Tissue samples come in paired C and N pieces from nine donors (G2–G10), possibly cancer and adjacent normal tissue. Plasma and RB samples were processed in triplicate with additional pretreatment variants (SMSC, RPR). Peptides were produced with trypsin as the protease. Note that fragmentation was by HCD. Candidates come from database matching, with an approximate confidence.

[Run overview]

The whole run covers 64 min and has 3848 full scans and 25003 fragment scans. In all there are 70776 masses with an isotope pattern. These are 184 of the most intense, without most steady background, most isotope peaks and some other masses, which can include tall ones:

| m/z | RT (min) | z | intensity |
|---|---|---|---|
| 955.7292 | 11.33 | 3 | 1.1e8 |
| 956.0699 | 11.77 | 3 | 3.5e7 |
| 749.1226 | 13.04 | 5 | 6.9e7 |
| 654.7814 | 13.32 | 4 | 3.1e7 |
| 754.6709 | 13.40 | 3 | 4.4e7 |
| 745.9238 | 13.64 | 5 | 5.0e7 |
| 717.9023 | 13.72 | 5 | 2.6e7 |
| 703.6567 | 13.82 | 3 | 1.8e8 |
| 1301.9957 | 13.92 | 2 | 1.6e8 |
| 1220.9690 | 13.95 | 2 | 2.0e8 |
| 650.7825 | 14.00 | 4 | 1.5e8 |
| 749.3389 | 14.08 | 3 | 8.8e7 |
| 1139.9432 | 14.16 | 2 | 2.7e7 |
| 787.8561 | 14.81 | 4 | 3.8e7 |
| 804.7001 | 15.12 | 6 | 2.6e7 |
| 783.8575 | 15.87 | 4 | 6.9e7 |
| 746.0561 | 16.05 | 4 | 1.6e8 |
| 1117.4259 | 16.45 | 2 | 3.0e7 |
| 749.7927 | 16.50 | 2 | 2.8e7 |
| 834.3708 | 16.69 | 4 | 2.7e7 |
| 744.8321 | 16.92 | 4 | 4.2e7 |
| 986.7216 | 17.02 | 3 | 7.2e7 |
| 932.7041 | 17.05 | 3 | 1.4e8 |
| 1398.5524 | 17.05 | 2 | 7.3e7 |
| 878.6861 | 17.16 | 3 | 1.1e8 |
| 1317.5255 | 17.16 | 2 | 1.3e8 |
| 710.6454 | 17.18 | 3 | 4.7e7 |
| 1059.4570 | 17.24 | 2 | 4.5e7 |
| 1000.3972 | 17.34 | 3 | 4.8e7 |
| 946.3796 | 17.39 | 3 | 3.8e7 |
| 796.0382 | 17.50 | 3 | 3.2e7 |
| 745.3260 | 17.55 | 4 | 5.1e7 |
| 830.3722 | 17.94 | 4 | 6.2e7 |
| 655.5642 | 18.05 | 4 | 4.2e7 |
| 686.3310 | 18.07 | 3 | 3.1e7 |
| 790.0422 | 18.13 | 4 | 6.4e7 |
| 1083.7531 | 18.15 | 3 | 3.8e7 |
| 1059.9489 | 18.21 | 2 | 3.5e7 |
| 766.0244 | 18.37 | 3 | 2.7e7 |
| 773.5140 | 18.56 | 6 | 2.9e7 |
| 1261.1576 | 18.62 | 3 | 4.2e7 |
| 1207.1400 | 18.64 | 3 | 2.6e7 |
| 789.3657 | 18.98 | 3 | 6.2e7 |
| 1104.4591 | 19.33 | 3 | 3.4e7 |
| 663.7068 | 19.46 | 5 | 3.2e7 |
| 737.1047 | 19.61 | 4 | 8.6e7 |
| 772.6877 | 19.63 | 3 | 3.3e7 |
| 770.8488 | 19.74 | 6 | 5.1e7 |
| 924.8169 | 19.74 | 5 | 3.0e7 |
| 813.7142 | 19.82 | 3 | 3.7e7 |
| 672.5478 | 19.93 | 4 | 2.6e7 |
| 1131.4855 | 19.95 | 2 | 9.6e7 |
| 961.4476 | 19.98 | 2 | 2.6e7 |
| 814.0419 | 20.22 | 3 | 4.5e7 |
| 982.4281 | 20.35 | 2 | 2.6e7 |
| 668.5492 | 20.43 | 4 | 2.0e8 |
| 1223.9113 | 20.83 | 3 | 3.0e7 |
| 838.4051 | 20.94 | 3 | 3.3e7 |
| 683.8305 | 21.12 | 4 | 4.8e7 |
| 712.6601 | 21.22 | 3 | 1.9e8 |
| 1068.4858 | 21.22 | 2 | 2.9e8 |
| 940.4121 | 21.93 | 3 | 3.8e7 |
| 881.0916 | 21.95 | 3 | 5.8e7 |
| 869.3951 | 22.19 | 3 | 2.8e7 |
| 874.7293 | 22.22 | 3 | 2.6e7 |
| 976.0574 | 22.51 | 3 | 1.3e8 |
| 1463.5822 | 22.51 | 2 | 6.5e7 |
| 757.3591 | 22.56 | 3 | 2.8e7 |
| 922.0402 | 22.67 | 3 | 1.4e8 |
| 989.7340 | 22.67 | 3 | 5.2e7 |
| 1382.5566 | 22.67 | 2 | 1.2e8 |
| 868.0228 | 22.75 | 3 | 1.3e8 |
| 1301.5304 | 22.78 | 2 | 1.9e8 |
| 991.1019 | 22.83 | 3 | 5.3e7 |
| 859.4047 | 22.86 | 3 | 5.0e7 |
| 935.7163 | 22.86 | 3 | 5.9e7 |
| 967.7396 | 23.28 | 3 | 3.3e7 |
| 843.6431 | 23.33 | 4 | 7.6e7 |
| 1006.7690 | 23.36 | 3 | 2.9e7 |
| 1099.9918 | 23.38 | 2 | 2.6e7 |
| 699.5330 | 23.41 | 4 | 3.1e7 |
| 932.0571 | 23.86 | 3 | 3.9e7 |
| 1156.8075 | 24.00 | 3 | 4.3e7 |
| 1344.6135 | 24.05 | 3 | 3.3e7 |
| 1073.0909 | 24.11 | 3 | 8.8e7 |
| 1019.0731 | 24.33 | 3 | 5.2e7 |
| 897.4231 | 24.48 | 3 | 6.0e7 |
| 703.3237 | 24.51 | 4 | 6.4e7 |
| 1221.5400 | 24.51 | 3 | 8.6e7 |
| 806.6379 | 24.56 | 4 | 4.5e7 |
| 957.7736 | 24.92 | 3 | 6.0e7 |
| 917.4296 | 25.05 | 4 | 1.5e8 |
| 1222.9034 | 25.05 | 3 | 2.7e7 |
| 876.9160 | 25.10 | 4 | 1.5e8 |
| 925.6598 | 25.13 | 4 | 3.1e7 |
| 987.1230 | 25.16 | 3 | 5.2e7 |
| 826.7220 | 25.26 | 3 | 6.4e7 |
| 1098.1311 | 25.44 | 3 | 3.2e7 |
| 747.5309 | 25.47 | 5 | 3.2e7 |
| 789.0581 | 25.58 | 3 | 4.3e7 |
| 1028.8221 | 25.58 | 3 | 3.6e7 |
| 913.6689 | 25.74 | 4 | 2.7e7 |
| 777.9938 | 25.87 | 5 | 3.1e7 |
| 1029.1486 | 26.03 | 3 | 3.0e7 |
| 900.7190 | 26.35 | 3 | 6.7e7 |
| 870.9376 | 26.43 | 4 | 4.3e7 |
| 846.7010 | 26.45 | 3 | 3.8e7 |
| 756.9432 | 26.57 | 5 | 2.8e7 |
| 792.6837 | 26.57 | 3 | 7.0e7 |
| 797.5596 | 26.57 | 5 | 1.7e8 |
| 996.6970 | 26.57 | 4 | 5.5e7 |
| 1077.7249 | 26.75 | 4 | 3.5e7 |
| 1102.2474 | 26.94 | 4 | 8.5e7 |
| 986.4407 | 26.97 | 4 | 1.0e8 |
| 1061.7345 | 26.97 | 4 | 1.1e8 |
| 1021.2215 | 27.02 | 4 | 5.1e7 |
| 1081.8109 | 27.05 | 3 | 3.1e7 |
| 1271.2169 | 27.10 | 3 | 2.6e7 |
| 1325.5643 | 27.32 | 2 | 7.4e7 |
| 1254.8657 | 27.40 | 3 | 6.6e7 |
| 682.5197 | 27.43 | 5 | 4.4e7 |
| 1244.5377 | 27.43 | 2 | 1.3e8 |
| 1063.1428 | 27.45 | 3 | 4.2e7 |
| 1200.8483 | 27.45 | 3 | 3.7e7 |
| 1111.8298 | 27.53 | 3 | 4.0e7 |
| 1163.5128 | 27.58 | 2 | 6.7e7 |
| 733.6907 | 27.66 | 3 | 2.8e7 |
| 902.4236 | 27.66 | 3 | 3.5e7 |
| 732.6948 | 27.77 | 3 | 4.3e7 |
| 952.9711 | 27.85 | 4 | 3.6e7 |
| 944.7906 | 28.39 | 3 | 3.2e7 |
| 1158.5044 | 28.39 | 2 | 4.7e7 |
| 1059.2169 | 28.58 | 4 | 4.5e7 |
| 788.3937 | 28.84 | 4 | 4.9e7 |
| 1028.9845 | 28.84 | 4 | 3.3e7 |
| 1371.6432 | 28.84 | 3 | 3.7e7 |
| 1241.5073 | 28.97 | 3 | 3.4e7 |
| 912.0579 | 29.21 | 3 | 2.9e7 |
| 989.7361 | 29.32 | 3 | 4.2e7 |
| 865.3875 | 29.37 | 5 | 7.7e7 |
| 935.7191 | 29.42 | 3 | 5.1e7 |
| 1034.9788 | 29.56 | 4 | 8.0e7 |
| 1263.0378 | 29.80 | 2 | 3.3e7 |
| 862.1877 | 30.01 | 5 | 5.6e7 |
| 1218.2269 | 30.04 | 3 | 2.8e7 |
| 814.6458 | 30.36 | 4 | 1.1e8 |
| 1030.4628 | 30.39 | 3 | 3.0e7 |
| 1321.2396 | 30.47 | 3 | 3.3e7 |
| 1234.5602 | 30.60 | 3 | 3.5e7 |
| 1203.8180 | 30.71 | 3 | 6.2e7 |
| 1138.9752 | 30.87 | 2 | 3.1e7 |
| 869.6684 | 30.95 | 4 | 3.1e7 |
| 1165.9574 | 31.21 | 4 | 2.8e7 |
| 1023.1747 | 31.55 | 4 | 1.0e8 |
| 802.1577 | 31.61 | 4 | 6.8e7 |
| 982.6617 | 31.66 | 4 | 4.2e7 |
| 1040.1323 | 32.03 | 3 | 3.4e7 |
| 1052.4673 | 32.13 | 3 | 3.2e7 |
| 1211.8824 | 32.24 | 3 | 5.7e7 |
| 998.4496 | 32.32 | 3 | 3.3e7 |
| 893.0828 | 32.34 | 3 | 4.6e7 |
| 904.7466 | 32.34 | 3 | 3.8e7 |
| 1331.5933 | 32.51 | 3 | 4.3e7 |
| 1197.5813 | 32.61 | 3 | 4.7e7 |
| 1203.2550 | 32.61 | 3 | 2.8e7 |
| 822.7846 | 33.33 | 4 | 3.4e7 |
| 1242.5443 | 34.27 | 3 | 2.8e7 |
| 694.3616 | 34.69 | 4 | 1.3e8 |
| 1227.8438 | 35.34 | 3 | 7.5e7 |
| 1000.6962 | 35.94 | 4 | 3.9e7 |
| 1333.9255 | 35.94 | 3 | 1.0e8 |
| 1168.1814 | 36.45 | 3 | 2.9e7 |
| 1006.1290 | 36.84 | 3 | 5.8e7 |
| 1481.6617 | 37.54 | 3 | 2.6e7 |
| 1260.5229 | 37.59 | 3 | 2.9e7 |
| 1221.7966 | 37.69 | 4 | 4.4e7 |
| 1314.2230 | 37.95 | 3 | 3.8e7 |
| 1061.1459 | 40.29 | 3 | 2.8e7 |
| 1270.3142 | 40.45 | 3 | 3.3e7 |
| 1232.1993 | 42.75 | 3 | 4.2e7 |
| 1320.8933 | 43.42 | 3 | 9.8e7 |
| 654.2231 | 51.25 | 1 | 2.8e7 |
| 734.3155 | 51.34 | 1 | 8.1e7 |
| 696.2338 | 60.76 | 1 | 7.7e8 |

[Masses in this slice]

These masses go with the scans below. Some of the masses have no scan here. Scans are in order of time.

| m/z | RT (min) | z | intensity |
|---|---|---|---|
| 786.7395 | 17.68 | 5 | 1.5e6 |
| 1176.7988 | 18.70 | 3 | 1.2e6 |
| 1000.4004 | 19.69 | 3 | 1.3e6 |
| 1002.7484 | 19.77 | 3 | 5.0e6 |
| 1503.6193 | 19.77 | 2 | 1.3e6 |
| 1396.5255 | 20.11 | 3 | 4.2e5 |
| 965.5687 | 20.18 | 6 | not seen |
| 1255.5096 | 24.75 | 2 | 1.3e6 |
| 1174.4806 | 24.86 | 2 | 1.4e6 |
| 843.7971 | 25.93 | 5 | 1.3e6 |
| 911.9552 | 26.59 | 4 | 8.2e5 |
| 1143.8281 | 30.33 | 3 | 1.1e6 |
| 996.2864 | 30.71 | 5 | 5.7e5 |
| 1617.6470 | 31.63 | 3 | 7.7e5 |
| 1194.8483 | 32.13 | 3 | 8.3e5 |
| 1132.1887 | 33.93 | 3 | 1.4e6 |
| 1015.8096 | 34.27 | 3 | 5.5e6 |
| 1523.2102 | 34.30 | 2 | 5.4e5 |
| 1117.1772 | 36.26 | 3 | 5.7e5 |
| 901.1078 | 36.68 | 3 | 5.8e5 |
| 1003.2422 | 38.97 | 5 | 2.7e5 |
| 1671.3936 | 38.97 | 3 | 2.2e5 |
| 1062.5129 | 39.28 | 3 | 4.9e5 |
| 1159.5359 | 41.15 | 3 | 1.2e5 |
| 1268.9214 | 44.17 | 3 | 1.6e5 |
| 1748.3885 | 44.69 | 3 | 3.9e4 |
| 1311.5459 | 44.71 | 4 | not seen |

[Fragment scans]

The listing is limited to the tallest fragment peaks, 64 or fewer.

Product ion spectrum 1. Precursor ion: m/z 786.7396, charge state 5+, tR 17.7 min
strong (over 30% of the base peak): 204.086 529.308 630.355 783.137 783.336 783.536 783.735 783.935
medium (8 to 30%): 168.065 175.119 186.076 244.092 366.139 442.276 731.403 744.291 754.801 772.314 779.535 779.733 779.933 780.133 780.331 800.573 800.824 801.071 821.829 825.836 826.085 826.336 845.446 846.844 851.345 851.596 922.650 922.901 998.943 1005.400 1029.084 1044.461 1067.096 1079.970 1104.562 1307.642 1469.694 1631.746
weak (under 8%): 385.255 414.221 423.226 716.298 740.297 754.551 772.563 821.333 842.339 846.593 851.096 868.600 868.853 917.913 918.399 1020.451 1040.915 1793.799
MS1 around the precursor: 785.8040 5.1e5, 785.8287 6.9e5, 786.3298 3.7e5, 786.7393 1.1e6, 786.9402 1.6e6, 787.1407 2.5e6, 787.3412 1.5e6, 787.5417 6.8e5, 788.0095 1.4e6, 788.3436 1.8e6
Assignments:
- 175.119: y_1 +R
- 385.255: y_3 +PI
- 442.276: y_4 +G
- 529.308: y_5 +S
- 630.355: y_6 +T
- 731.403: y_7 +T
- 845.446: y_8 +N
- 423.226: y_8++
- 244.092: b_2 +DQ
- 744.291: b_6
- 1040.915: b_20++
- 1005.400: b_30+++
- 1029.084: b_31+++ +A
- 1067.096: b_32+++ +N
- 414.221: y_8-H2O++
- 716.298: a_6
- 783.137: precursor-H2O^5
- 783.336: precursor-NH3^5
- 783.536: precursor-NH3^5 iso1
- 783.735: precursor-NH3^5 iso2
- 783.935: precursor-NH3^5 iso3
Assignment: DQDTFHPSGGSHTTHGSESDGHSHGSQEGGANTTSGPIR, 90%

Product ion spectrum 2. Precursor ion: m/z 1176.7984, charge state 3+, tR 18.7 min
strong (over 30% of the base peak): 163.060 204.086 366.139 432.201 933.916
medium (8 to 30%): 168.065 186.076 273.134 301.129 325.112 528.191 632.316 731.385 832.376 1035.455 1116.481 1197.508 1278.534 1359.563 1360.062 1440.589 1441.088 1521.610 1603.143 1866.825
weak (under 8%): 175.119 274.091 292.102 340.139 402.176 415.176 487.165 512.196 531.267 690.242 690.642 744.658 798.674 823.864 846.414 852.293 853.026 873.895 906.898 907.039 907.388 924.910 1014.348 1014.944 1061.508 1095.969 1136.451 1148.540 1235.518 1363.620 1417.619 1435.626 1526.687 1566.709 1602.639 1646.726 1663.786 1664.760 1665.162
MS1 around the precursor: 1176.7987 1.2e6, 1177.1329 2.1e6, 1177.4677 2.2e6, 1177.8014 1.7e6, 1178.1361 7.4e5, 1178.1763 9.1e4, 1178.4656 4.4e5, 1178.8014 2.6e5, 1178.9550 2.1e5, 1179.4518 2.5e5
Assignments:
- 175.119: y_1 +R
- 432.201: y_3 +PC[+57.0215]
- 531.267: y_4 +V
- 632.316: y_5 +T
- 731.385: y_6 +V
- 846.414: y_7 +D
- 1061.508: y_9 +SQ
- 1148.540: y_10 +S
- 1363.620: y_12 +TN
- 1526.687: y_13 +Y
- 301.129: b_2 +HY
- 402.176: b_3 +T
- 415.176: y_3-NH3
- 273.134: a_2
- 168.065: ox HexNAc-2H2O
- 186.076: ox HexNAc-H2O
- 204.086: ox HexNAc
- 366.139: ox HexHexNAc
- 528.191: ox Hex2HexNAc
- 690.642: Y2+++
- 744.658: Y3+++
- 798.674: Y4+++
- 832.376: Y0++
- 933.916: Y1++
- 1035.455: Y2++
- 1197.508: Y4++
- 1278.534: Y5++
- 1866.825: Y1
Assignment: HYTNSSQDVTVPC[+57.0215]R carrying about 1865 Da of N-glycan of unsettled composition, 90%

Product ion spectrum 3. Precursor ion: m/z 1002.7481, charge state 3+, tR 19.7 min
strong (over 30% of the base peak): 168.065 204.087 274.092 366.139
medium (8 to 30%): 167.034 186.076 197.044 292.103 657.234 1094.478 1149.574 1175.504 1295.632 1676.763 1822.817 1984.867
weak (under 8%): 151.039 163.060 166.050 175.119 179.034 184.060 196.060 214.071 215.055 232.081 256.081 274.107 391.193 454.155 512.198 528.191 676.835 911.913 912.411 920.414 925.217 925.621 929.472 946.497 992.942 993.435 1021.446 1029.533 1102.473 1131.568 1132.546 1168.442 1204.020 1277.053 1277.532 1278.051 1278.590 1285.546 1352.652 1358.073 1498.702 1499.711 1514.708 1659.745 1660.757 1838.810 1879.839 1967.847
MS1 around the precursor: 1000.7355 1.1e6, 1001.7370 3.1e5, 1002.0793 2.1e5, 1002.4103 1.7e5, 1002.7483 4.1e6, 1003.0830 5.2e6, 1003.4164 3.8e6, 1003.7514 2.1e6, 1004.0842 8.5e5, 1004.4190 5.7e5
Assignments:
- 175.119: y_1 +R
- 391.193: y_3 +TD
- 168.065: ox HexNAc-2H2O
- 186.076: ox HexNAc-H2O
- 204.087: ox HexNAc
- 274.092: ox NeuAc-H2O
- 292.103: ox NeuAc
- 366.139: ox HexHexNAc
- 512.198: ox HexHexNAcFuc
- 528.191: ox Hex2HexNAc
- 657.234: ox HexHexNAcNeuAc
- 676.835: Y2++
- 946.497: Y0
- 1149.574: Y1
- 1295.632: Y1+Fuc
- 1352.652: Y2
- 1498.702: Y2+Fuc
- 1514.708: Y3
- 1676.763: Y4
- 1838.810: Y5
- 1499.711: Y2+Fuc iso1
Assignment: QN[+2059.7349]LTVTDR, 90%

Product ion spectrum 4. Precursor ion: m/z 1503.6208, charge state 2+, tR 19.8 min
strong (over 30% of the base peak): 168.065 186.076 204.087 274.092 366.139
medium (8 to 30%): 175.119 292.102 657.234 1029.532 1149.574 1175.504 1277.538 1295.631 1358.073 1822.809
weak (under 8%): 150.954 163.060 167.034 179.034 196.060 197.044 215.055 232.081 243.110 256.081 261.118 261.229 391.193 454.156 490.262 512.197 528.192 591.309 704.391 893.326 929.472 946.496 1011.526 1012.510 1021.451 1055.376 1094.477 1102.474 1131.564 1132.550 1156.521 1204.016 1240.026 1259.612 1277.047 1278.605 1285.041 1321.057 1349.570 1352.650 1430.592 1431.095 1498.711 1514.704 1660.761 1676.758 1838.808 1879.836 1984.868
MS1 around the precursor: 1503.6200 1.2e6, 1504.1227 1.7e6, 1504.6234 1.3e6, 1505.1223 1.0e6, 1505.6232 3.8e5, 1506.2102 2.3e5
Assignments:
- 175.119: y_1 +R
- 391.193: y_3 +TD
- 490.262: y_4 +V
- 591.309: y_5 +T
- 704.391: y_6 +L
- 243.110: b_2 +QN
- 168.065: ox HexNAc-2H2O
- 186.076: ox HexNAc-H2O
- 204.087: ox HexNAc
- 274.092: ox NeuAc-H2O
- 292.102: ox NeuAc
- 366.139: ox HexHexNAc
- 512.197: ox HexHexNAcFuc
- 528.192: ox Hex2HexNAc
- 657.234: ox HexHexNAcNeuAc
- 946.496: Y0
- 1149.574: Y1
- 1295.631: Y1+Fuc
- 1352.650: Y2
- 1498.711: Y2+Fuc
- 1514.704: Y3
- 1676.758: Y4
- 1838.808: Y5
Assignment: QN[+2059.7349]LTVTDR, 90%

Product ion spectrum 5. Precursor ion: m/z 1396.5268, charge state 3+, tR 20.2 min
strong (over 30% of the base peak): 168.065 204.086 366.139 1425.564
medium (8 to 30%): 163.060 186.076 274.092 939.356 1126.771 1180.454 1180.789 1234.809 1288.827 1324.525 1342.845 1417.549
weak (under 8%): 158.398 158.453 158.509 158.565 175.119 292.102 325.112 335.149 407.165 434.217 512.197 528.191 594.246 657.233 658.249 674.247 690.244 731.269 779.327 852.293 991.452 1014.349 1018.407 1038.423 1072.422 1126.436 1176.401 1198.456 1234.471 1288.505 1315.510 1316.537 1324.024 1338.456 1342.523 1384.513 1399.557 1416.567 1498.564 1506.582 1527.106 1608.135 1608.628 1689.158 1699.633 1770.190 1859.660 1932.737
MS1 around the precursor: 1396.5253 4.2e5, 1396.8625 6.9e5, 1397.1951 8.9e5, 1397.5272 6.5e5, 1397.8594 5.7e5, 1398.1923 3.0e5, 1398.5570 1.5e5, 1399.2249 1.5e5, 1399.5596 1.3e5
Assignments:
- 175.119: y_1 +R
- 335.149: y_2 +C[+57.0215]
- 434.217: y_3 +V
- 594.246: y_4 +C[+57.0215]
- 779.327: y_6 +GQ
- 939.356: y_7 +C[+57.0215]
- 1038.423: y_8 +V
- 1198.456: y_9 +C[+57.0215]
- 1384.513: y_11 +GE
- 1498.564: y_12 +N
- 1699.633: y_14 +SN
- 1859.660: y_15 +C[+57.0215]
- 1018.407: b_9-NH3
- 168.065: ox HexNAc-2H2O
- 186.076: ox HexNAc-H2O
- 204.086: ox HexNAc
- 366.139: ox HexHexNAc
- 528.191: ox Hex2HexNAc
- 1072.422: Y3+++
- 1126.436: Y4+++
- 1180.454: Y5+++
- 1324.024: Y0++
- 1425.564: Y1++
- 1527.106: Y2++
- 1608.135: Y3++
- 1689.158: Y4++
- 1770.190: Y5++
- 1126.771: Y4+++ iso1
- 1180.789: Y5+++ iso1
- 1324.525: Y0++ iso1
- 1608.628: Y3++ iso1
Assignment: KENSSEIC[+57.0215]SNNGEC[+57.0215]VC[+57.0215]GQC[+57.0215]VC[+57.0215]R plus an N-glycan near 1541 Da; its composition is open, 90%

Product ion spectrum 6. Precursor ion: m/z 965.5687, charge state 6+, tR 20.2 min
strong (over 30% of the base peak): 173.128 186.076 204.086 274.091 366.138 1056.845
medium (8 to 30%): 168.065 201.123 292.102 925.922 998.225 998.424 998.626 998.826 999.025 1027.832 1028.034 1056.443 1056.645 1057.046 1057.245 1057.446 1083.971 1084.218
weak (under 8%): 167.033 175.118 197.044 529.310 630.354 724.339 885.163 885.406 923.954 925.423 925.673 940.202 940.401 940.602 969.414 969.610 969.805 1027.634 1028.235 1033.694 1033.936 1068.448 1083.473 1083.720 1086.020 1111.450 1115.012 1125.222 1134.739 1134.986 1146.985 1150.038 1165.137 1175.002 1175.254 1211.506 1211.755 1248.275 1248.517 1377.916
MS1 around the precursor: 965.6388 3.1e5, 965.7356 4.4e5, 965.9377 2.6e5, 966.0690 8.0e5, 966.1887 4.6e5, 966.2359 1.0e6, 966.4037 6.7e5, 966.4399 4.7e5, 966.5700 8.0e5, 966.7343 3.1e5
Assignments: no assignments
Assignment: not identified

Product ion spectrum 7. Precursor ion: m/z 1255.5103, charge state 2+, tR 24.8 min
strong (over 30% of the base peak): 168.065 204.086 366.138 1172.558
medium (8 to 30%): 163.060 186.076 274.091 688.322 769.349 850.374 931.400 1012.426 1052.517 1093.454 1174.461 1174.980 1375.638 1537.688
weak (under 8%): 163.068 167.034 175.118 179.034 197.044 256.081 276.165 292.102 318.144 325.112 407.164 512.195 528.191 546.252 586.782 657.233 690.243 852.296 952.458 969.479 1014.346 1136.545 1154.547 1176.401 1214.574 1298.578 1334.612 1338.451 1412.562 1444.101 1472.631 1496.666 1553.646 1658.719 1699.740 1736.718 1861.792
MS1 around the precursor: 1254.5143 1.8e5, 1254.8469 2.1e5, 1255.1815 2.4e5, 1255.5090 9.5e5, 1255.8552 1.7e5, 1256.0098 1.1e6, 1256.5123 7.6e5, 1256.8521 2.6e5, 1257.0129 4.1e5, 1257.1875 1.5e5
Assignments:
- 175.118: y_1 +R
- 276.165: y_2 +T
- 318.144: b_3-H2O
- 546.252: b_5-NH3
- 168.065: ox HexNAc-2H2O
- 186.076: ox HexNAc-H2O
- 204.086: ox HexNAc
- 366.138: ox HexHexNAc
- 528.191: ox Hex2HexNAc
- 586.782: Y1++
- 688.322: Y2++
- 769.349: Y3++
- 850.374: Y4++
- 931.400: Y5++
- 969.479: Y0
- 1172.558: Y1
- 1375.638: Y2
- 1537.688: Y3
- 1699.740: Y4
- 1861.792: Y5
Assignment: STFINMTR, glycosylated (about 1541 Da of glycan, composition uncertain), 90%

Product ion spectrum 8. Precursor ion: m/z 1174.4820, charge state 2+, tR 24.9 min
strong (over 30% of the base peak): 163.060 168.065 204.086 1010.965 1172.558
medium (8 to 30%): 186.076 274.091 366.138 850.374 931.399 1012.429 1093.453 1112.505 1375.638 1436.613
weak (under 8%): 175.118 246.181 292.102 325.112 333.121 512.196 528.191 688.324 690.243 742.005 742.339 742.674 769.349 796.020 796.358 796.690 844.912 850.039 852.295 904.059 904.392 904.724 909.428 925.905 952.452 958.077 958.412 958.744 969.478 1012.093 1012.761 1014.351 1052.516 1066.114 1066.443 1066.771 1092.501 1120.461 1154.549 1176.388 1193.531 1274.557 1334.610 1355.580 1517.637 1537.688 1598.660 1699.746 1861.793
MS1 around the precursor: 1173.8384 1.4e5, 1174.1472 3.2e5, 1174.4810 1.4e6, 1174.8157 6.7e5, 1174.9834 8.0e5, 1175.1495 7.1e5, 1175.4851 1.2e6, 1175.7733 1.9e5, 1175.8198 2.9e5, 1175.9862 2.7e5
Assignments: no assignments
Assignment: no reliable match

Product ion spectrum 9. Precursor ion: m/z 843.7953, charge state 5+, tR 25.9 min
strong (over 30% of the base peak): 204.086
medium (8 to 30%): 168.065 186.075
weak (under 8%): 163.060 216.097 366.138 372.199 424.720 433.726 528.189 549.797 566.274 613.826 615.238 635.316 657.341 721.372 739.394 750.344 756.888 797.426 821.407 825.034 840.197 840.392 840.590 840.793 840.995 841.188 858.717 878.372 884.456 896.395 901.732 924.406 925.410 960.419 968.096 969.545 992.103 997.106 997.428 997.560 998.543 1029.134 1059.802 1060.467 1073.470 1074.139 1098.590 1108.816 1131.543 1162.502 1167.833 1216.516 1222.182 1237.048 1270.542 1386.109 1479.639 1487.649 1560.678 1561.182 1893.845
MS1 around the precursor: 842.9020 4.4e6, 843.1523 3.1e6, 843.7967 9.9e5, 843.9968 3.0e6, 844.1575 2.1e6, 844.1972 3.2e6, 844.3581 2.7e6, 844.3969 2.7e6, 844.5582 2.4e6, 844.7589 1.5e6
Assignments:
- 635.316: y_5
- 750.344: y_6 +D
- 1131.543: y_10
- 566.274: y_10++
- 1237.048: y_22++
- 825.034: y_22+++
- 858.717: y_23+++ +T
- 901.732: y_24+++ +E
- 925.410: y_25+++ +A
- 968.096: y_26+++ +Q
- 997.106: y_27+++ +S
- 1073.470: y_29+++ +TQ
- 216.097: b_2 +NT
- 372.199: b_3 +R
- 797.426: b_7
- 884.456: b_8 +S
- 1098.590: b_10 +LT
- 549.797: b_10++
- 613.826: b_11++ +Q
- 657.341: b_12++ +S
- 721.372: b_13++ +Q
- 756.888: b_14++ +A
- 821.407: b_15++ +E
- 433.726: b_8-H2O++
- 840.197: precursor-H2O^5
- 840.392: precursor-NH3^5
- 528.189: internal DM[+15.9949]HQ
- 840.590: precursor-NH3^5 iso1
- 840.793: precursor-NH3^5 iso2
- 840.995: precursor-NH3^5 iso3
Assignment: NTRPQISSLTQSQAETPSGDM[+15.9949]HQHEGHIPNAVDSC[+57.0215]LQK, 90%

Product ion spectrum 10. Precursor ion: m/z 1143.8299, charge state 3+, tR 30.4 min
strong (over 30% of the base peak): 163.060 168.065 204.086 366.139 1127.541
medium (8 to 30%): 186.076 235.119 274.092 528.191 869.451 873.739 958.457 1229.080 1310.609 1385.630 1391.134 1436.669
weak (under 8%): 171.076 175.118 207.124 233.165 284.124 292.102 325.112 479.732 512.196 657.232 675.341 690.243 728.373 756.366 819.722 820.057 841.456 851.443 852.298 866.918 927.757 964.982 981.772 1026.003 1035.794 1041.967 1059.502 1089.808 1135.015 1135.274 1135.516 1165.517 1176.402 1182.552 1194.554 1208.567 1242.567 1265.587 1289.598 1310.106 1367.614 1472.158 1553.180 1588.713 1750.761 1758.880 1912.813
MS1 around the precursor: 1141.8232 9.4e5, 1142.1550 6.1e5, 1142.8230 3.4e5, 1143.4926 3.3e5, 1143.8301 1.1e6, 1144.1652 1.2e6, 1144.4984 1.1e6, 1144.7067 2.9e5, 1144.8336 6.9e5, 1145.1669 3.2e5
Assignments:
- 175.118: y_1 +R
- 1182.552: y_11
- 756.366: b_7
- 869.451: b_8 +L
- 866.918: b_16++
- 1165.517: y_11-NH3
- 851.443: b_8-H2O
- 233.165: a_2
- 728.373: a_7
- 841.456: a_8
- 168.065: ox HexNAc-2H2O
- 186.076: ox HexNAc-H2O
- 204.086: ox HexNAc
- 366.139: ox HexHexNAc
- 528.191: ox Hex2HexNAc
- 819.722: Y2+++
- 873.739: Y3+++
- 927.757: Y4+++
- 981.772: Y5+++
- 1026.003: Y0++
- 1127.541: Y1++
- 1229.080: Y2++
- 1310.106: Y3++
- 1391.134: Y4++
- 1472.158: Y5++
- 207.124: internal PH-CO
- 235.119: internal PH
- 820.057: Y2+++ iso1
- 1310.609: Y3++ iso1
Assignment: FLSSSPHLPPSSYFNASGR carrying about 1378 Da of N-glycan of unsettled composition, 90%

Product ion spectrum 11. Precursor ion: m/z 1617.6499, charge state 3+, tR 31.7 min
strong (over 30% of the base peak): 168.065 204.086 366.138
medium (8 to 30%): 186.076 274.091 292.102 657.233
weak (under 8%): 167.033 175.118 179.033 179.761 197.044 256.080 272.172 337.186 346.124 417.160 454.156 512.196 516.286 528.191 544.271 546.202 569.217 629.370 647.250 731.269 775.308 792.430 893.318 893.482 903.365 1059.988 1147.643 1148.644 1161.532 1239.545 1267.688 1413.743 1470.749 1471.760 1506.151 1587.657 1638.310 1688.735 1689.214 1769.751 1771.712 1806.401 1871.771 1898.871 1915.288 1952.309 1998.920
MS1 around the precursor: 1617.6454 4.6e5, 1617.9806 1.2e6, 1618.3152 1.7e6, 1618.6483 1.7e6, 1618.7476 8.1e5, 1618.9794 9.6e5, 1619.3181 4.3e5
Assignments:
- 175.118: y_1 +R
- 516.286: y_4 +NVQ
- 629.370: y_5 +L
- 792.430: y_6 +Y
- 893.482: y_7 +T
- 168.065: ox HexNAc-2H2O
- 186.076: ox HexNAc-H2O
- 204.086: ox HexNAc
- 274.091: ox NeuAc-H2O
- 292.102: ox NeuAc
- 366.138: ox HexHexNAc
- 528.191: ox Hex2HexNAc
- 657.233: ox HexHexNAcNeuAc
- 1059.988: Y1++
- 1161.532: Y2++
Assignment: QDQC[+57.0215]IYNTTYLNVQR plus an N-glycan near 2935 Da; its composition is open, 90%

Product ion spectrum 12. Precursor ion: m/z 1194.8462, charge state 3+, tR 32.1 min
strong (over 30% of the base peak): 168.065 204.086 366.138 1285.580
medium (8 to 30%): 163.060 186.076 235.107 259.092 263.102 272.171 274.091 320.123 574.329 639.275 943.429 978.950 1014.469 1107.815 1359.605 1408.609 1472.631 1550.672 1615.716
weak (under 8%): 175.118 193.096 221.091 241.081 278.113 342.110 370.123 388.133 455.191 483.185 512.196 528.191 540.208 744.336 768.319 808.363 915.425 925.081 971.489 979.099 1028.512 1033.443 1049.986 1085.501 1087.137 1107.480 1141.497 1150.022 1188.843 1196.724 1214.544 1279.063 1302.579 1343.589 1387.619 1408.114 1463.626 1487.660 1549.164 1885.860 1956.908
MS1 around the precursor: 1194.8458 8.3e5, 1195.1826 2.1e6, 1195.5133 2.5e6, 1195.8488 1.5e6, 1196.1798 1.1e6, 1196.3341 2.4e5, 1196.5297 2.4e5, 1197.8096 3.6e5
Assignments:
- 175.118: y_1 +R
- 272.171: y_2 +P
- 574.329: y_5 +SSK
- 971.489: y_10
- 1028.512: y_11 +G
- 1302.579: y_14 +GGC[+57.0215]
- 1359.605: y_15 +G
- 1487.660: y_17 +GA
- 744.336: y_17++
- 1615.716: y_19 +GA
- 808.363: y_19++
- 1885.860: y_23
- 943.429: y_23++
- 1956.908: y_24 +A
- 978.950: y_24++
- 1014.469: y_25++ +A
- 1049.986: y_26++ +A
- 1085.501: y_27++ +A
- 1150.022: y_28++ +E
- 1214.544: y_29++ +E
- 1279.063: y_30++ +E
- 1343.589: y_31++ +E
- 1408.114: y_32++ +E
- 1472.631: y_33++ +E
- 1550.672: y_35++ +GV
- 1107.480: y_37+++ +GY
- 263.102: b_2 +DF
- 320.123: b_3 +G
- 483.185: b_4 +Y
- 540.208: b_5 +G
- 639.275: b_6 +V
- 768.319: b_7 +E
- 1463.626: y_33-H2O++
- 235.107: a_2
- 455.191: a_4
- 1188.843: precursor-H2O+++
- 193.096: internal GY-CO
- 221.091: internal GY
- 241.081: internal EE-H2O
- 259.092: internal EE
- 278.113: internal GYG
- 370.123: internal EEE-H2O
- 388.133: internal EEE
- 1107.815: y_37+++ iso1
- 1408.609: y_32++ iso1
Assignment: DFGYGVEEEEEEAAAAGGGVGAGAGGGC[+57.0215]GPGGADSSKPR, 99%

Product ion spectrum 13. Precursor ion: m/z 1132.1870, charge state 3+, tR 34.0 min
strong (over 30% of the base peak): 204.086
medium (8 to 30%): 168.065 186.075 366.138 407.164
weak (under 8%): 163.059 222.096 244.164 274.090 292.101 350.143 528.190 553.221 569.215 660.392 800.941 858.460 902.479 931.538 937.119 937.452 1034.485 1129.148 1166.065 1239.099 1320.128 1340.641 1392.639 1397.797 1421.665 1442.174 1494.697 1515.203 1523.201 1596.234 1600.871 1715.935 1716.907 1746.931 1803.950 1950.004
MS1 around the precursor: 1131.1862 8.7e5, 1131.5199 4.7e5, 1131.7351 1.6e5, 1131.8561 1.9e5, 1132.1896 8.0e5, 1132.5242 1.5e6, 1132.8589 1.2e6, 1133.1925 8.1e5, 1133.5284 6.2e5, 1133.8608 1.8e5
Assignments: no assignments
Assignment: unassigned

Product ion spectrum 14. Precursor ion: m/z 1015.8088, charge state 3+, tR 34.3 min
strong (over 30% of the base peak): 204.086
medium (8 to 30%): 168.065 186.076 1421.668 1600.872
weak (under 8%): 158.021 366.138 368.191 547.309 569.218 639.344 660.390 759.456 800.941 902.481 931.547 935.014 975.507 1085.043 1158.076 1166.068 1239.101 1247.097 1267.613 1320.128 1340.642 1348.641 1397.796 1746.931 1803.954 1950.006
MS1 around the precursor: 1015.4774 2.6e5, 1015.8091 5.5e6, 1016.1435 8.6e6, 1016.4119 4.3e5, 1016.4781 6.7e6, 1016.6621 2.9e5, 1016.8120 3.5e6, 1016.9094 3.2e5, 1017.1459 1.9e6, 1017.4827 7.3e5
Assignments:
- 547.309: y_5
- 660.390: y_6 +L
- 759.456: y_7 +V
- 931.547: y_9 +TA
- 368.191: b_4
- 639.344: b_7 +VTA
- 168.065: ox HexNAc-2H2O
- 186.076: ox HexNAc-H2O
- 204.086: ox HexNAc
- 366.138: ox HexHexNAc
- 800.941: Y1++
- 902.481: Y2++
- 975.507: Y2+Fuc++
- 1397.796: Y0
- 1600.872: Y1
- 1746.931: Y1+Fuc
- 1803.954: Y2
- 1950.006: Y2+Fuc
Assignment: VPGN[+1647.6132]VTAVLGETLK, 90%

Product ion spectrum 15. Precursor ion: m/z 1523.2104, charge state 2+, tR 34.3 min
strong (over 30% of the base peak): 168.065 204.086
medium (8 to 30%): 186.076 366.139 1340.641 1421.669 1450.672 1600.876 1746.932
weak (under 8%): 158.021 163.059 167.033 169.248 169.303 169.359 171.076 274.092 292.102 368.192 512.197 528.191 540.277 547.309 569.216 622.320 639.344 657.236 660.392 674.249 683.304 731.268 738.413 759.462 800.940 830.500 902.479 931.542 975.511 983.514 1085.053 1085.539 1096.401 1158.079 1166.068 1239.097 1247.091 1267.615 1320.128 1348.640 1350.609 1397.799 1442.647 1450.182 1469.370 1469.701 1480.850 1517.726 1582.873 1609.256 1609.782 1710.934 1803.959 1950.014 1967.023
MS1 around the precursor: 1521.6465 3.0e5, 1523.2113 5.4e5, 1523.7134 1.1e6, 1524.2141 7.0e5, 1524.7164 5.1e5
Assignments:
- 547.309: y_5
- 660.392: y_6 +L
- 759.462: y_7 +V
- 830.500: y_8 +A
- 931.542: y_9 +T
- 368.192: b_4
- 639.344: b_7 +VTA
- 738.413: b_8 +V
- 622.320: b_7-NH3
- 168.065: ox HexNAc-2H2O
- 186.076: ox HexNAc-H2O
- 204.086: ox HexNAc
- 366.139: ox HexHexNAc
- 512.197: ox HexHexNAcFuc
- 528.191: ox Hex2HexNAc
- 800.940: Y1++
- 902.479: Y2++
- 975.511: Y2+Fuc++
- 983.514: Y3++
- 1397.799: Y0
- 1600.876: Y1
- 1746.932: Y1+Fuc
- 1803.959: Y2
- 1950.014: Y2+Fuc
- 540.277: internal PGNVTA
Assignment: VPGNVTAVLGETLK with an N-glycan of about 1648 Da, composition not settled, 90%

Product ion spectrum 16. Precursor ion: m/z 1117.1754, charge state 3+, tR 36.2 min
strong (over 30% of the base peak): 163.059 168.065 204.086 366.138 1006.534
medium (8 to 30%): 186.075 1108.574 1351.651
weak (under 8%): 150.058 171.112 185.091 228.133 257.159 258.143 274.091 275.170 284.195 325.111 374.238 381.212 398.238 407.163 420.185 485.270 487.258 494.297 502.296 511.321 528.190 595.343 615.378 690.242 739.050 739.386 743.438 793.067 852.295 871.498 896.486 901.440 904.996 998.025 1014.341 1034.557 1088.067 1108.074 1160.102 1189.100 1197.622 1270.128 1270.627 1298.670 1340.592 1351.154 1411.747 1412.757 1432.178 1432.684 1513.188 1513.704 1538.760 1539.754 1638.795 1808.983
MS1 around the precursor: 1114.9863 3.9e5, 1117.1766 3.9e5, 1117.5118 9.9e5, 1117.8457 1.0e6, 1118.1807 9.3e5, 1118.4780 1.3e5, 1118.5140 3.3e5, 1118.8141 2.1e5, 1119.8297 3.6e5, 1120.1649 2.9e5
Assignments:
- 275.170: y_2 +QK
- 374.238: y_3 +V
- 502.296: y_4 +Q
- 615.378: y_5 +I
- 743.438: y_6 +Q
- 871.498: y_7 +Q
- 1034.557: y_8 +Y
- 1197.622: y_9 +Y
- 1298.670: y_10 +T
- 1411.747: y_11 +L
- 171.112: b_2 +GL
- 284.195: b_3 +L
- 398.238: b_4 +N
- 511.321: b_5 +L
- 257.159: y_2-H2O
- 258.143: y_2-NH3
- 485.270: y_4-NH3
- 381.212: b_4-NH3
- 494.297: b_5-NH3
- 595.343: b_6-NH3
- 168.065: ox HexNAc-2H2O
- 186.075: ox HexNAc-H2O
- 204.086: ox HexNAc
- 366.138: ox HexHexNAc
- 528.190: ox Hex2HexNAc
- 739.050: Y2+++
- 793.067: Y3+++
- 904.996: Y0++
- 1006.534: Y1++
- 1108.074: Y2++
- 1189.100: Y3++
- 1270.128: Y4++
- 1351.154: Y5++
- 1808.983: Y0
- 228.133: internal LN
- 420.185: internal YQQ
- 739.386: Y2+++ iso1
- 1108.574: Y2++ iso1
- 1270.627: Y4++ iso1
- 1351.651: Y5++ iso1
- 1412.757: y_11 iso1
Assignment: GLLNLTYYQQIQVQK, glycosylated (about 1541 Da of glycan, composition uncertain), 90%

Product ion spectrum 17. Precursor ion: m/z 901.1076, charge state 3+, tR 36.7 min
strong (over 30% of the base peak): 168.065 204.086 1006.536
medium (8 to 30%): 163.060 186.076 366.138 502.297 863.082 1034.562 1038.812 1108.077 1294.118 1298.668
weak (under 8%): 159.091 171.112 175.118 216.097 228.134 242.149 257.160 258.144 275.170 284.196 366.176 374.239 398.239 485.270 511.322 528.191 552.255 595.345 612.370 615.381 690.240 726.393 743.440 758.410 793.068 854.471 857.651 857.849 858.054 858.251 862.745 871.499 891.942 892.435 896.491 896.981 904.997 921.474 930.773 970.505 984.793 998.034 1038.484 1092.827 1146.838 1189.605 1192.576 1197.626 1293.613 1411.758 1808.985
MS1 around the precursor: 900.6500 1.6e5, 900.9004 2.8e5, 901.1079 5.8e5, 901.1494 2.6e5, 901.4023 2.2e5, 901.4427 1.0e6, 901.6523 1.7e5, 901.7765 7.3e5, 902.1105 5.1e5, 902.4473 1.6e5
Assignments:
- 275.170: y_2 +QK
- 374.239: y_3 +V
- 502.297: y_4 +Q
- 615.381: y_5 +I
- 743.440: y_6 +Q
- 871.499: y_7 +Q
- 1034.562: y_8 +Y
- 1197.626: y_9 +Y
- 1298.668: y_10 +T
- 1411.758: y_11 +L
- 171.112: b_2 +GL
- 284.196: b_3 +L
- 398.239: b_4 +N
- 511.322: b_5 +L
- 612.370: b_6 +T
- 257.160: y_2-H2O
- 258.144: y_2-NH3
- 485.270: y_4-NH3
- 854.471: y_7-NH3
- 595.345: b_6-NH3
- 758.410: b_7-NH3
- 921.474: b_8-NH3
- 168.065: ox HexNAc-2H2O
- 186.076: ox HexNAc-H2O
- 204.086: ox HexNAc
- 366.138: ox HexHexNAc
- 528.191: ox Hex2HexNAc
- 793.068: Y3+++
- 904.997: Y0++
- 1006.536: Y1++
- 1108.077: Y2++
- 1808.985: Y0
- 228.134: internal LN
- 242.149: internal QI
Assignment: GLLN[+892.3172]LTYYQQIQVQK, 90%

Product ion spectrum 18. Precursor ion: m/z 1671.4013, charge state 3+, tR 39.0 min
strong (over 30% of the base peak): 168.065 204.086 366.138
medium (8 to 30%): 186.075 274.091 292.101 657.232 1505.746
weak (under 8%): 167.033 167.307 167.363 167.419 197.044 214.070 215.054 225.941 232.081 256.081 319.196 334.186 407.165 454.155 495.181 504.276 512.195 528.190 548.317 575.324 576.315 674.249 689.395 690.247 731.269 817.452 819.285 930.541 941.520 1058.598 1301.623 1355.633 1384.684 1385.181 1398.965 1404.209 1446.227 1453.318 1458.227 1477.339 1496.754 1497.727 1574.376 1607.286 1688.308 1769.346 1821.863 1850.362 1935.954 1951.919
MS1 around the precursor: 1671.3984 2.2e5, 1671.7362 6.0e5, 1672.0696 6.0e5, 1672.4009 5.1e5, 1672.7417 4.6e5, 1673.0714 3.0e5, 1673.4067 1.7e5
Assignments:
- 319.196: y_3 +ATK
- 504.276: y_5 +AN
- 575.324: y_6 +A
- 576.315: b_5
- 689.395: b_6 +L
- 817.452: b_7 +Q
- 930.541: b_8 +L
- 1058.598: b_9 +Q
- 1821.863: b_15
- 548.317: a_5
- 168.065: ox HexNAc-2H2O
- 186.075: ox HexNAc-H2O
- 204.086: ox HexNAc
- 274.091: ox NeuAc-H2O
- 292.101: ox NeuAc
- 366.138: ox HexHexNAc
- 528.190: ox Hex2HexNAc
- 657.232: ox HexHexNAcNeuAc
- 1404.209: Y0++
- 1505.746: Y1++
- 1607.286: Y2++
- 1688.308: Y3++
- 1769.346: Y4++
- 1850.362: Y5++
- 334.186: internal PVH
Assignment: LEPVHLQLQC[+57.0215]MSQEQLAQVAANATK carrying about 2205 Da of N-glycan of unsettled composition, 90%

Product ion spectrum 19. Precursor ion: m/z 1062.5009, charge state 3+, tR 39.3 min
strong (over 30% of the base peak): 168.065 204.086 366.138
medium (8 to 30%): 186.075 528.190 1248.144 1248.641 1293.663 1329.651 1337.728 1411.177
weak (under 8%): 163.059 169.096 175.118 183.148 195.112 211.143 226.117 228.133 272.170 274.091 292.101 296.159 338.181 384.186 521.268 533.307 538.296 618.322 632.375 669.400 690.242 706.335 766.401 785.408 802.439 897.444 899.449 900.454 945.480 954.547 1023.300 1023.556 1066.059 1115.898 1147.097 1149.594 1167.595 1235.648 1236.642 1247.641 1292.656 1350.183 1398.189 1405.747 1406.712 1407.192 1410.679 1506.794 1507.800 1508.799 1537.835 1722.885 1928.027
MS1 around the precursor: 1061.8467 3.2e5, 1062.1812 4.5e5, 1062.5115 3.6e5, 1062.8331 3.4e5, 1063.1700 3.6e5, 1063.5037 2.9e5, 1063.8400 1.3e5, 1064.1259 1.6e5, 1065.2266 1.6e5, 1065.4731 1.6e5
Assignments:
- 175.118: y_1 +R
- 272.170: y_2 +P
- 669.400: y_6
- 954.547: y_8 +WV
- 1337.728: y_12
- 1537.835: y_14 +SL
- 228.133: b_2 +LN
- 168.065: ox HexNAc-2H2O
- 186.075: ox HexNAc-H2O
- 204.086: ox HexNAc
- 366.138: ox HexHexNAc
- 528.190: ox Hex2HexNAc
- 1066.059: Y1++
- 1167.595: Y2++
- 1329.651: Y4++
- 1410.679: Y5++
- 1928.027: Y0
- 183.148: internal LP-CO
- 211.143: internal LP
- 384.186: internal PTGQ
- 1411.177: Y5++ iso1
Assignment: LNYSLPTGQWVGVQLPR with an N-glycan of about 1257 Da, composition not settled, 90%

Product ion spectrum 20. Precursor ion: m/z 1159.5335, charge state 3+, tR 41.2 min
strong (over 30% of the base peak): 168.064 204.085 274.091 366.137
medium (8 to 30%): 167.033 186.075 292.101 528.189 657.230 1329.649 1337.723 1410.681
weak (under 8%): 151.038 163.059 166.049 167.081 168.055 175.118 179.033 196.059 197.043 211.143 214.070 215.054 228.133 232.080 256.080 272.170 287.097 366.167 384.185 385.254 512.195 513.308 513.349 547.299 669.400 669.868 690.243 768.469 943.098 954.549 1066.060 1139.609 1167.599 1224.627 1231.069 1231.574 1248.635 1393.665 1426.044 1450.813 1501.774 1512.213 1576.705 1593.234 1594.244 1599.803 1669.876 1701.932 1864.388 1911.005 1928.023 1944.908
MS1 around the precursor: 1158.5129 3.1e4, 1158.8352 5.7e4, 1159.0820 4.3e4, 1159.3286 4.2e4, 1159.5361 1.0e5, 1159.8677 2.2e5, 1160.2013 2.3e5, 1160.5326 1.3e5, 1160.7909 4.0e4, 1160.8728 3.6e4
Assignments:
- 175.118: y_1 +R
- 272.170: y_2 +P
- 385.254: y_3 +L
- 513.308: y_4 +Q
- 669.400: y_6 +GV
- 768.469: y_7 +V
- 954.549: y_8 +W
- 1337.723: y_12
- 1450.813: y_13 +L
- 228.133: b_2 +LN
- 168.064: ox HexNAc-2H2O
- 186.075: ox HexNAc-H2O
- 204.085: ox HexNAc
- 274.091: ox NeuAc-H2O
- 292.101: ox NeuAc
- 366.137: ox HexHexNAc
- 528.189: ox Hex2HexNAc
- 657.230: ox HexHexNAcNeuAc
- 1066.060: Y1++
- 1167.599: Y2++
- 1329.649: Y4++
- 1410.681: Y5++
- 1928.023: Y0
- 211.143: internal LP
- 384.185: internal PTGQ
Assignment: LNYSLPTGQWVGVQLPR carrying about 1549 Da of N-glycan of unsettled composition, 90%

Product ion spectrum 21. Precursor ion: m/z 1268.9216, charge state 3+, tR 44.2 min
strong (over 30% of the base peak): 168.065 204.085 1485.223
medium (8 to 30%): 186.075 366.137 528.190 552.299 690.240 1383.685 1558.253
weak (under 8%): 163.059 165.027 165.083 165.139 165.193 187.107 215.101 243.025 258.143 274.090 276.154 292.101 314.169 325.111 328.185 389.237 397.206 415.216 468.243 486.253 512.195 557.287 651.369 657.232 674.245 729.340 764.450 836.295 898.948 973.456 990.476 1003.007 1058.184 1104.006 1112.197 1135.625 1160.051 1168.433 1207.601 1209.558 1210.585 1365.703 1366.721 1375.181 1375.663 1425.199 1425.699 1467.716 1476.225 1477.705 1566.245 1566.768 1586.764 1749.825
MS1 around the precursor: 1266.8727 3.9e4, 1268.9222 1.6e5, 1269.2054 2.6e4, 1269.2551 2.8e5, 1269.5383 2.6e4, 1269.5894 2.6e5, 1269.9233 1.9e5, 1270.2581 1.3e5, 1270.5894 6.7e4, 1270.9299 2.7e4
Assignments:
- 276.154: y_2 +EK
- 389.237: y_3 +L
- 552.299: y_4 +Y
- 651.369: y_5 +V
- 764.450: y_6 +L
- 1135.625: y_9 +EEI
- 1365.703: y_11 +TE
- 215.101: b_2 +DV
- 314.169: b_3 +V
- 415.216: b_4 +T
- 486.253: b_5 +A
- 557.287: b_6 +A
- 729.340: b_8 +GD
- 973.456: b_10 +ML
- 258.143: y_2-H2O
- 397.206: b_4-H2O
- 468.243: b_5-H2O
- 187.107: a_2
- 168.065: ox HexNAc-2H2O
- 186.075: ox HexNAc-H2O
- 204.085: ox HexNAc
- 366.137: ox HexHexNAc
- 512.195: ox HexHexNAcFuc
- 528.190: ox Hex2HexNAc
- 990.476: Y1+++
- 1058.184: Y2+++
- 1112.197: Y3+++
- 1383.685: Y0++
- 1485.223: Y1++
- 1558.253: Y1+Fuc++
- 1586.764: Y2++
Assignment: DVVTAAGDMLKDNATEEEILVYLEK plus an N-glycan near 1038 Da; its composition is open, 90%

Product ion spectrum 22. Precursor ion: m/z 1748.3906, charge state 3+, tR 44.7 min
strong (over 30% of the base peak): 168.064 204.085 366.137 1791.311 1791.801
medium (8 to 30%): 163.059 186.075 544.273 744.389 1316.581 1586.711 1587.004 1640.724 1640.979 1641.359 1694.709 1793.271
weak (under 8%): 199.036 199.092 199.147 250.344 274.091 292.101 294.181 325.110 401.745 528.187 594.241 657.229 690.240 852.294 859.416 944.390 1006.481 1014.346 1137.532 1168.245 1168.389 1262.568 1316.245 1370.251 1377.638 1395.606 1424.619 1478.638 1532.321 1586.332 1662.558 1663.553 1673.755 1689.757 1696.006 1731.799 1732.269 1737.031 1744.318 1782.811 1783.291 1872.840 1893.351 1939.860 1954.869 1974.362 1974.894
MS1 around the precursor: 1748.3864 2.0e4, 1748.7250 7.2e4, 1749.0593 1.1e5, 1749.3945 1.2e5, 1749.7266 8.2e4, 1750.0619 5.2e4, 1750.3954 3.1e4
Assignments:
- 294.181: y_2 +FK
- 544.273: y_4 +SY
- 744.389: y_6 +SL
- 859.416: y_7 +D
- 1006.481: y_8 +F
- 1137.532: y_9 +M
- 1395.606: y_11 +EE
- 1939.860: y_16
- 1262.568: y_22-NH3++
- 168.064: ox HexNAc-2H2O
- 186.075: ox HexNAc-H2O
- 204.085: ox HexNAc
- 366.137: ox HexHexNAc
- 528.187: ox Hex2HexNAc
- 1316.245: Y3+++
- 1370.251: Y4+++
- 1689.757: Y0++
- 1791.311: Y1++
- 1316.581: Y3+++ iso1
- 1791.801: Y1++ iso1
Assignment: DSLNSSHPISSSVQSSEQIEEMFDSLSYFK, glycosylated (about 1865 Da of glycan, composition uncertain), 90%

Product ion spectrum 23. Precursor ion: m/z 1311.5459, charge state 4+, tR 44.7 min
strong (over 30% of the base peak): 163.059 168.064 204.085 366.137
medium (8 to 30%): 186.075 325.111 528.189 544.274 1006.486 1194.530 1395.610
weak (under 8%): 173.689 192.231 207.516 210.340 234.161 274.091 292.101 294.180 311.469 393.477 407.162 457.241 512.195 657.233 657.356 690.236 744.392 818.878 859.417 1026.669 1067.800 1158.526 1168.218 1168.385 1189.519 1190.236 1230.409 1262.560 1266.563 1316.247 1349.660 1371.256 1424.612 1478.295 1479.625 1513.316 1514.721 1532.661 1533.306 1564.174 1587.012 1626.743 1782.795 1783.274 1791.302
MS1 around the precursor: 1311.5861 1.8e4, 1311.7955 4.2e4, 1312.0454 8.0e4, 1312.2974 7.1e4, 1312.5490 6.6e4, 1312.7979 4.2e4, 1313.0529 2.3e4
Assignments:
- 294.180: y_2 +FK
- 457.241: y_3 +Y
- 544.274: y_4 +S
- 657.356: y_5 +L
- 744.392: y_6 +S
- 859.417: y_7 +D
- 1006.486: y_8 +F
- 1266.563: y_10 +EM
- 1395.610: y_11 +E
- 818.878: y_13++ +QI
- 1262.560: y_22-NH3++
- 1194.530: b_12-H2O
- 168.064: ox HexNAc-2H2O
- 186.075: ox HexNAc-H2O
- 204.085: ox HexNAc
- 366.137: ox HexHexNAc
- 528.189: ox Hex2HexNAc
- 1316.247: Y3+++
- 1791.302: Y1++
Assignment: DSLNSSHPISSSVQSSEQIEEMFDSLSYFK with an N-glycan of about 1865 Da, composition not settled, 90%

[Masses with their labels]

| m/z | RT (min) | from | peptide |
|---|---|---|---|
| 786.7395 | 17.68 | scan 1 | DQDTFHPSGGSHTTHGSESDGHSHGSQEGGANTTSGPIR |
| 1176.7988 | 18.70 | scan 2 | HYTNSSQDVTVPC[+57.0215]R carrying about 1865 Da of N-glycan of unsettled composition |
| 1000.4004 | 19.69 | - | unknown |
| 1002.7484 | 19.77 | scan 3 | QN[+2059.7349]LTVTDR |
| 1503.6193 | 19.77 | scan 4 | QN[+2059.7349]LTVTDR |
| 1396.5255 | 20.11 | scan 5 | KENSSEIC[+57.0215]SNNGEC[+57.0215]VC[+57.0215]GQC[+57.0215]VC[+57.0215]R, glycosylated (about 1541 Da of glycan, composition uncertain) |
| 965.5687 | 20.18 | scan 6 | unknown |
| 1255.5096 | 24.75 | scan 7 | STFINMTR carrying about 1541 Da of N-glycan of unsettled composition |
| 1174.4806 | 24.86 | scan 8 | unknown |
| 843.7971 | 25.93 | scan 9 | NTRPQISSLTQSQAETPSGDM[+15.9949]HQHEGHIPNAVDSC[+57.0215]LQK |
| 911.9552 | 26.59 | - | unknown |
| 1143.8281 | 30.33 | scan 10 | FLSSSPHLPPSSYFNASGR with an N-glycan of about 1378 Da, composition not settled |
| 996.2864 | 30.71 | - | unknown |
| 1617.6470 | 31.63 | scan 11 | QDQC[+57.0215]IYNTTYLNVQR, glycosylated (about 2935 Da of glycan, composition uncertain) |
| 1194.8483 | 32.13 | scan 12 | DFGYGVEEEEEEAAAAGGGVGAGAGGGC[+57.0215]GPGGADSSKPR |
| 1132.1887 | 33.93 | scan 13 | unknown |
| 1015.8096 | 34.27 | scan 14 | VPGN[+1647.6132]VTAVLGETLK |
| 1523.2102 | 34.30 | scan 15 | VPGNVTAVLGETLK plus an N-glycan near 1648 Da; its composition is open |
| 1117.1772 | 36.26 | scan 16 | GLLNLTYYQQIQVQK with an N-glycan of about 1541 Da, composition not settled |
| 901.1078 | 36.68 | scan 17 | GLLN[+892.3172]LTYYQQIQVQK |
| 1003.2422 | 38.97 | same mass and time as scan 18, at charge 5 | LEPVHLQLQC[+57.0215]MSQEQLAQVAANATK carrying about 2205 Da of N-glycan of unsettled composition |
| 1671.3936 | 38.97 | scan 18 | LEPVHLQLQC[+57.0215]MSQEQLAQVAANATK carrying about 2205 Da of N-glycan of unsettled composition |
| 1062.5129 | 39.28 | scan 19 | LNYSLPTGQWVGVQLPR carrying about 1257 Da of N-glycan of unsettled composition |
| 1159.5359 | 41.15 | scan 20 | LNYSLPTGQWVGVQLPR, glycosylated (about 1549 Da of glycan, composition uncertain) |
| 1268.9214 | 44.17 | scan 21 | DVVTAAGDMLKDNATEEEILVYLEK carrying about 1038 Da of N-glycan of unsettled composition |
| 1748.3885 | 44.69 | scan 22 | DSLNSSHPISSSVQSSEQIEEMFDSLSYFK, glycosylated (about 1865 Da of glycan, composition uncertain) |
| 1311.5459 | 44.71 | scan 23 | DSLNSSHPISSSVQSSEQIEEMFDSLSYFK carrying about 1865 Da of N-glycan of unsettled composition |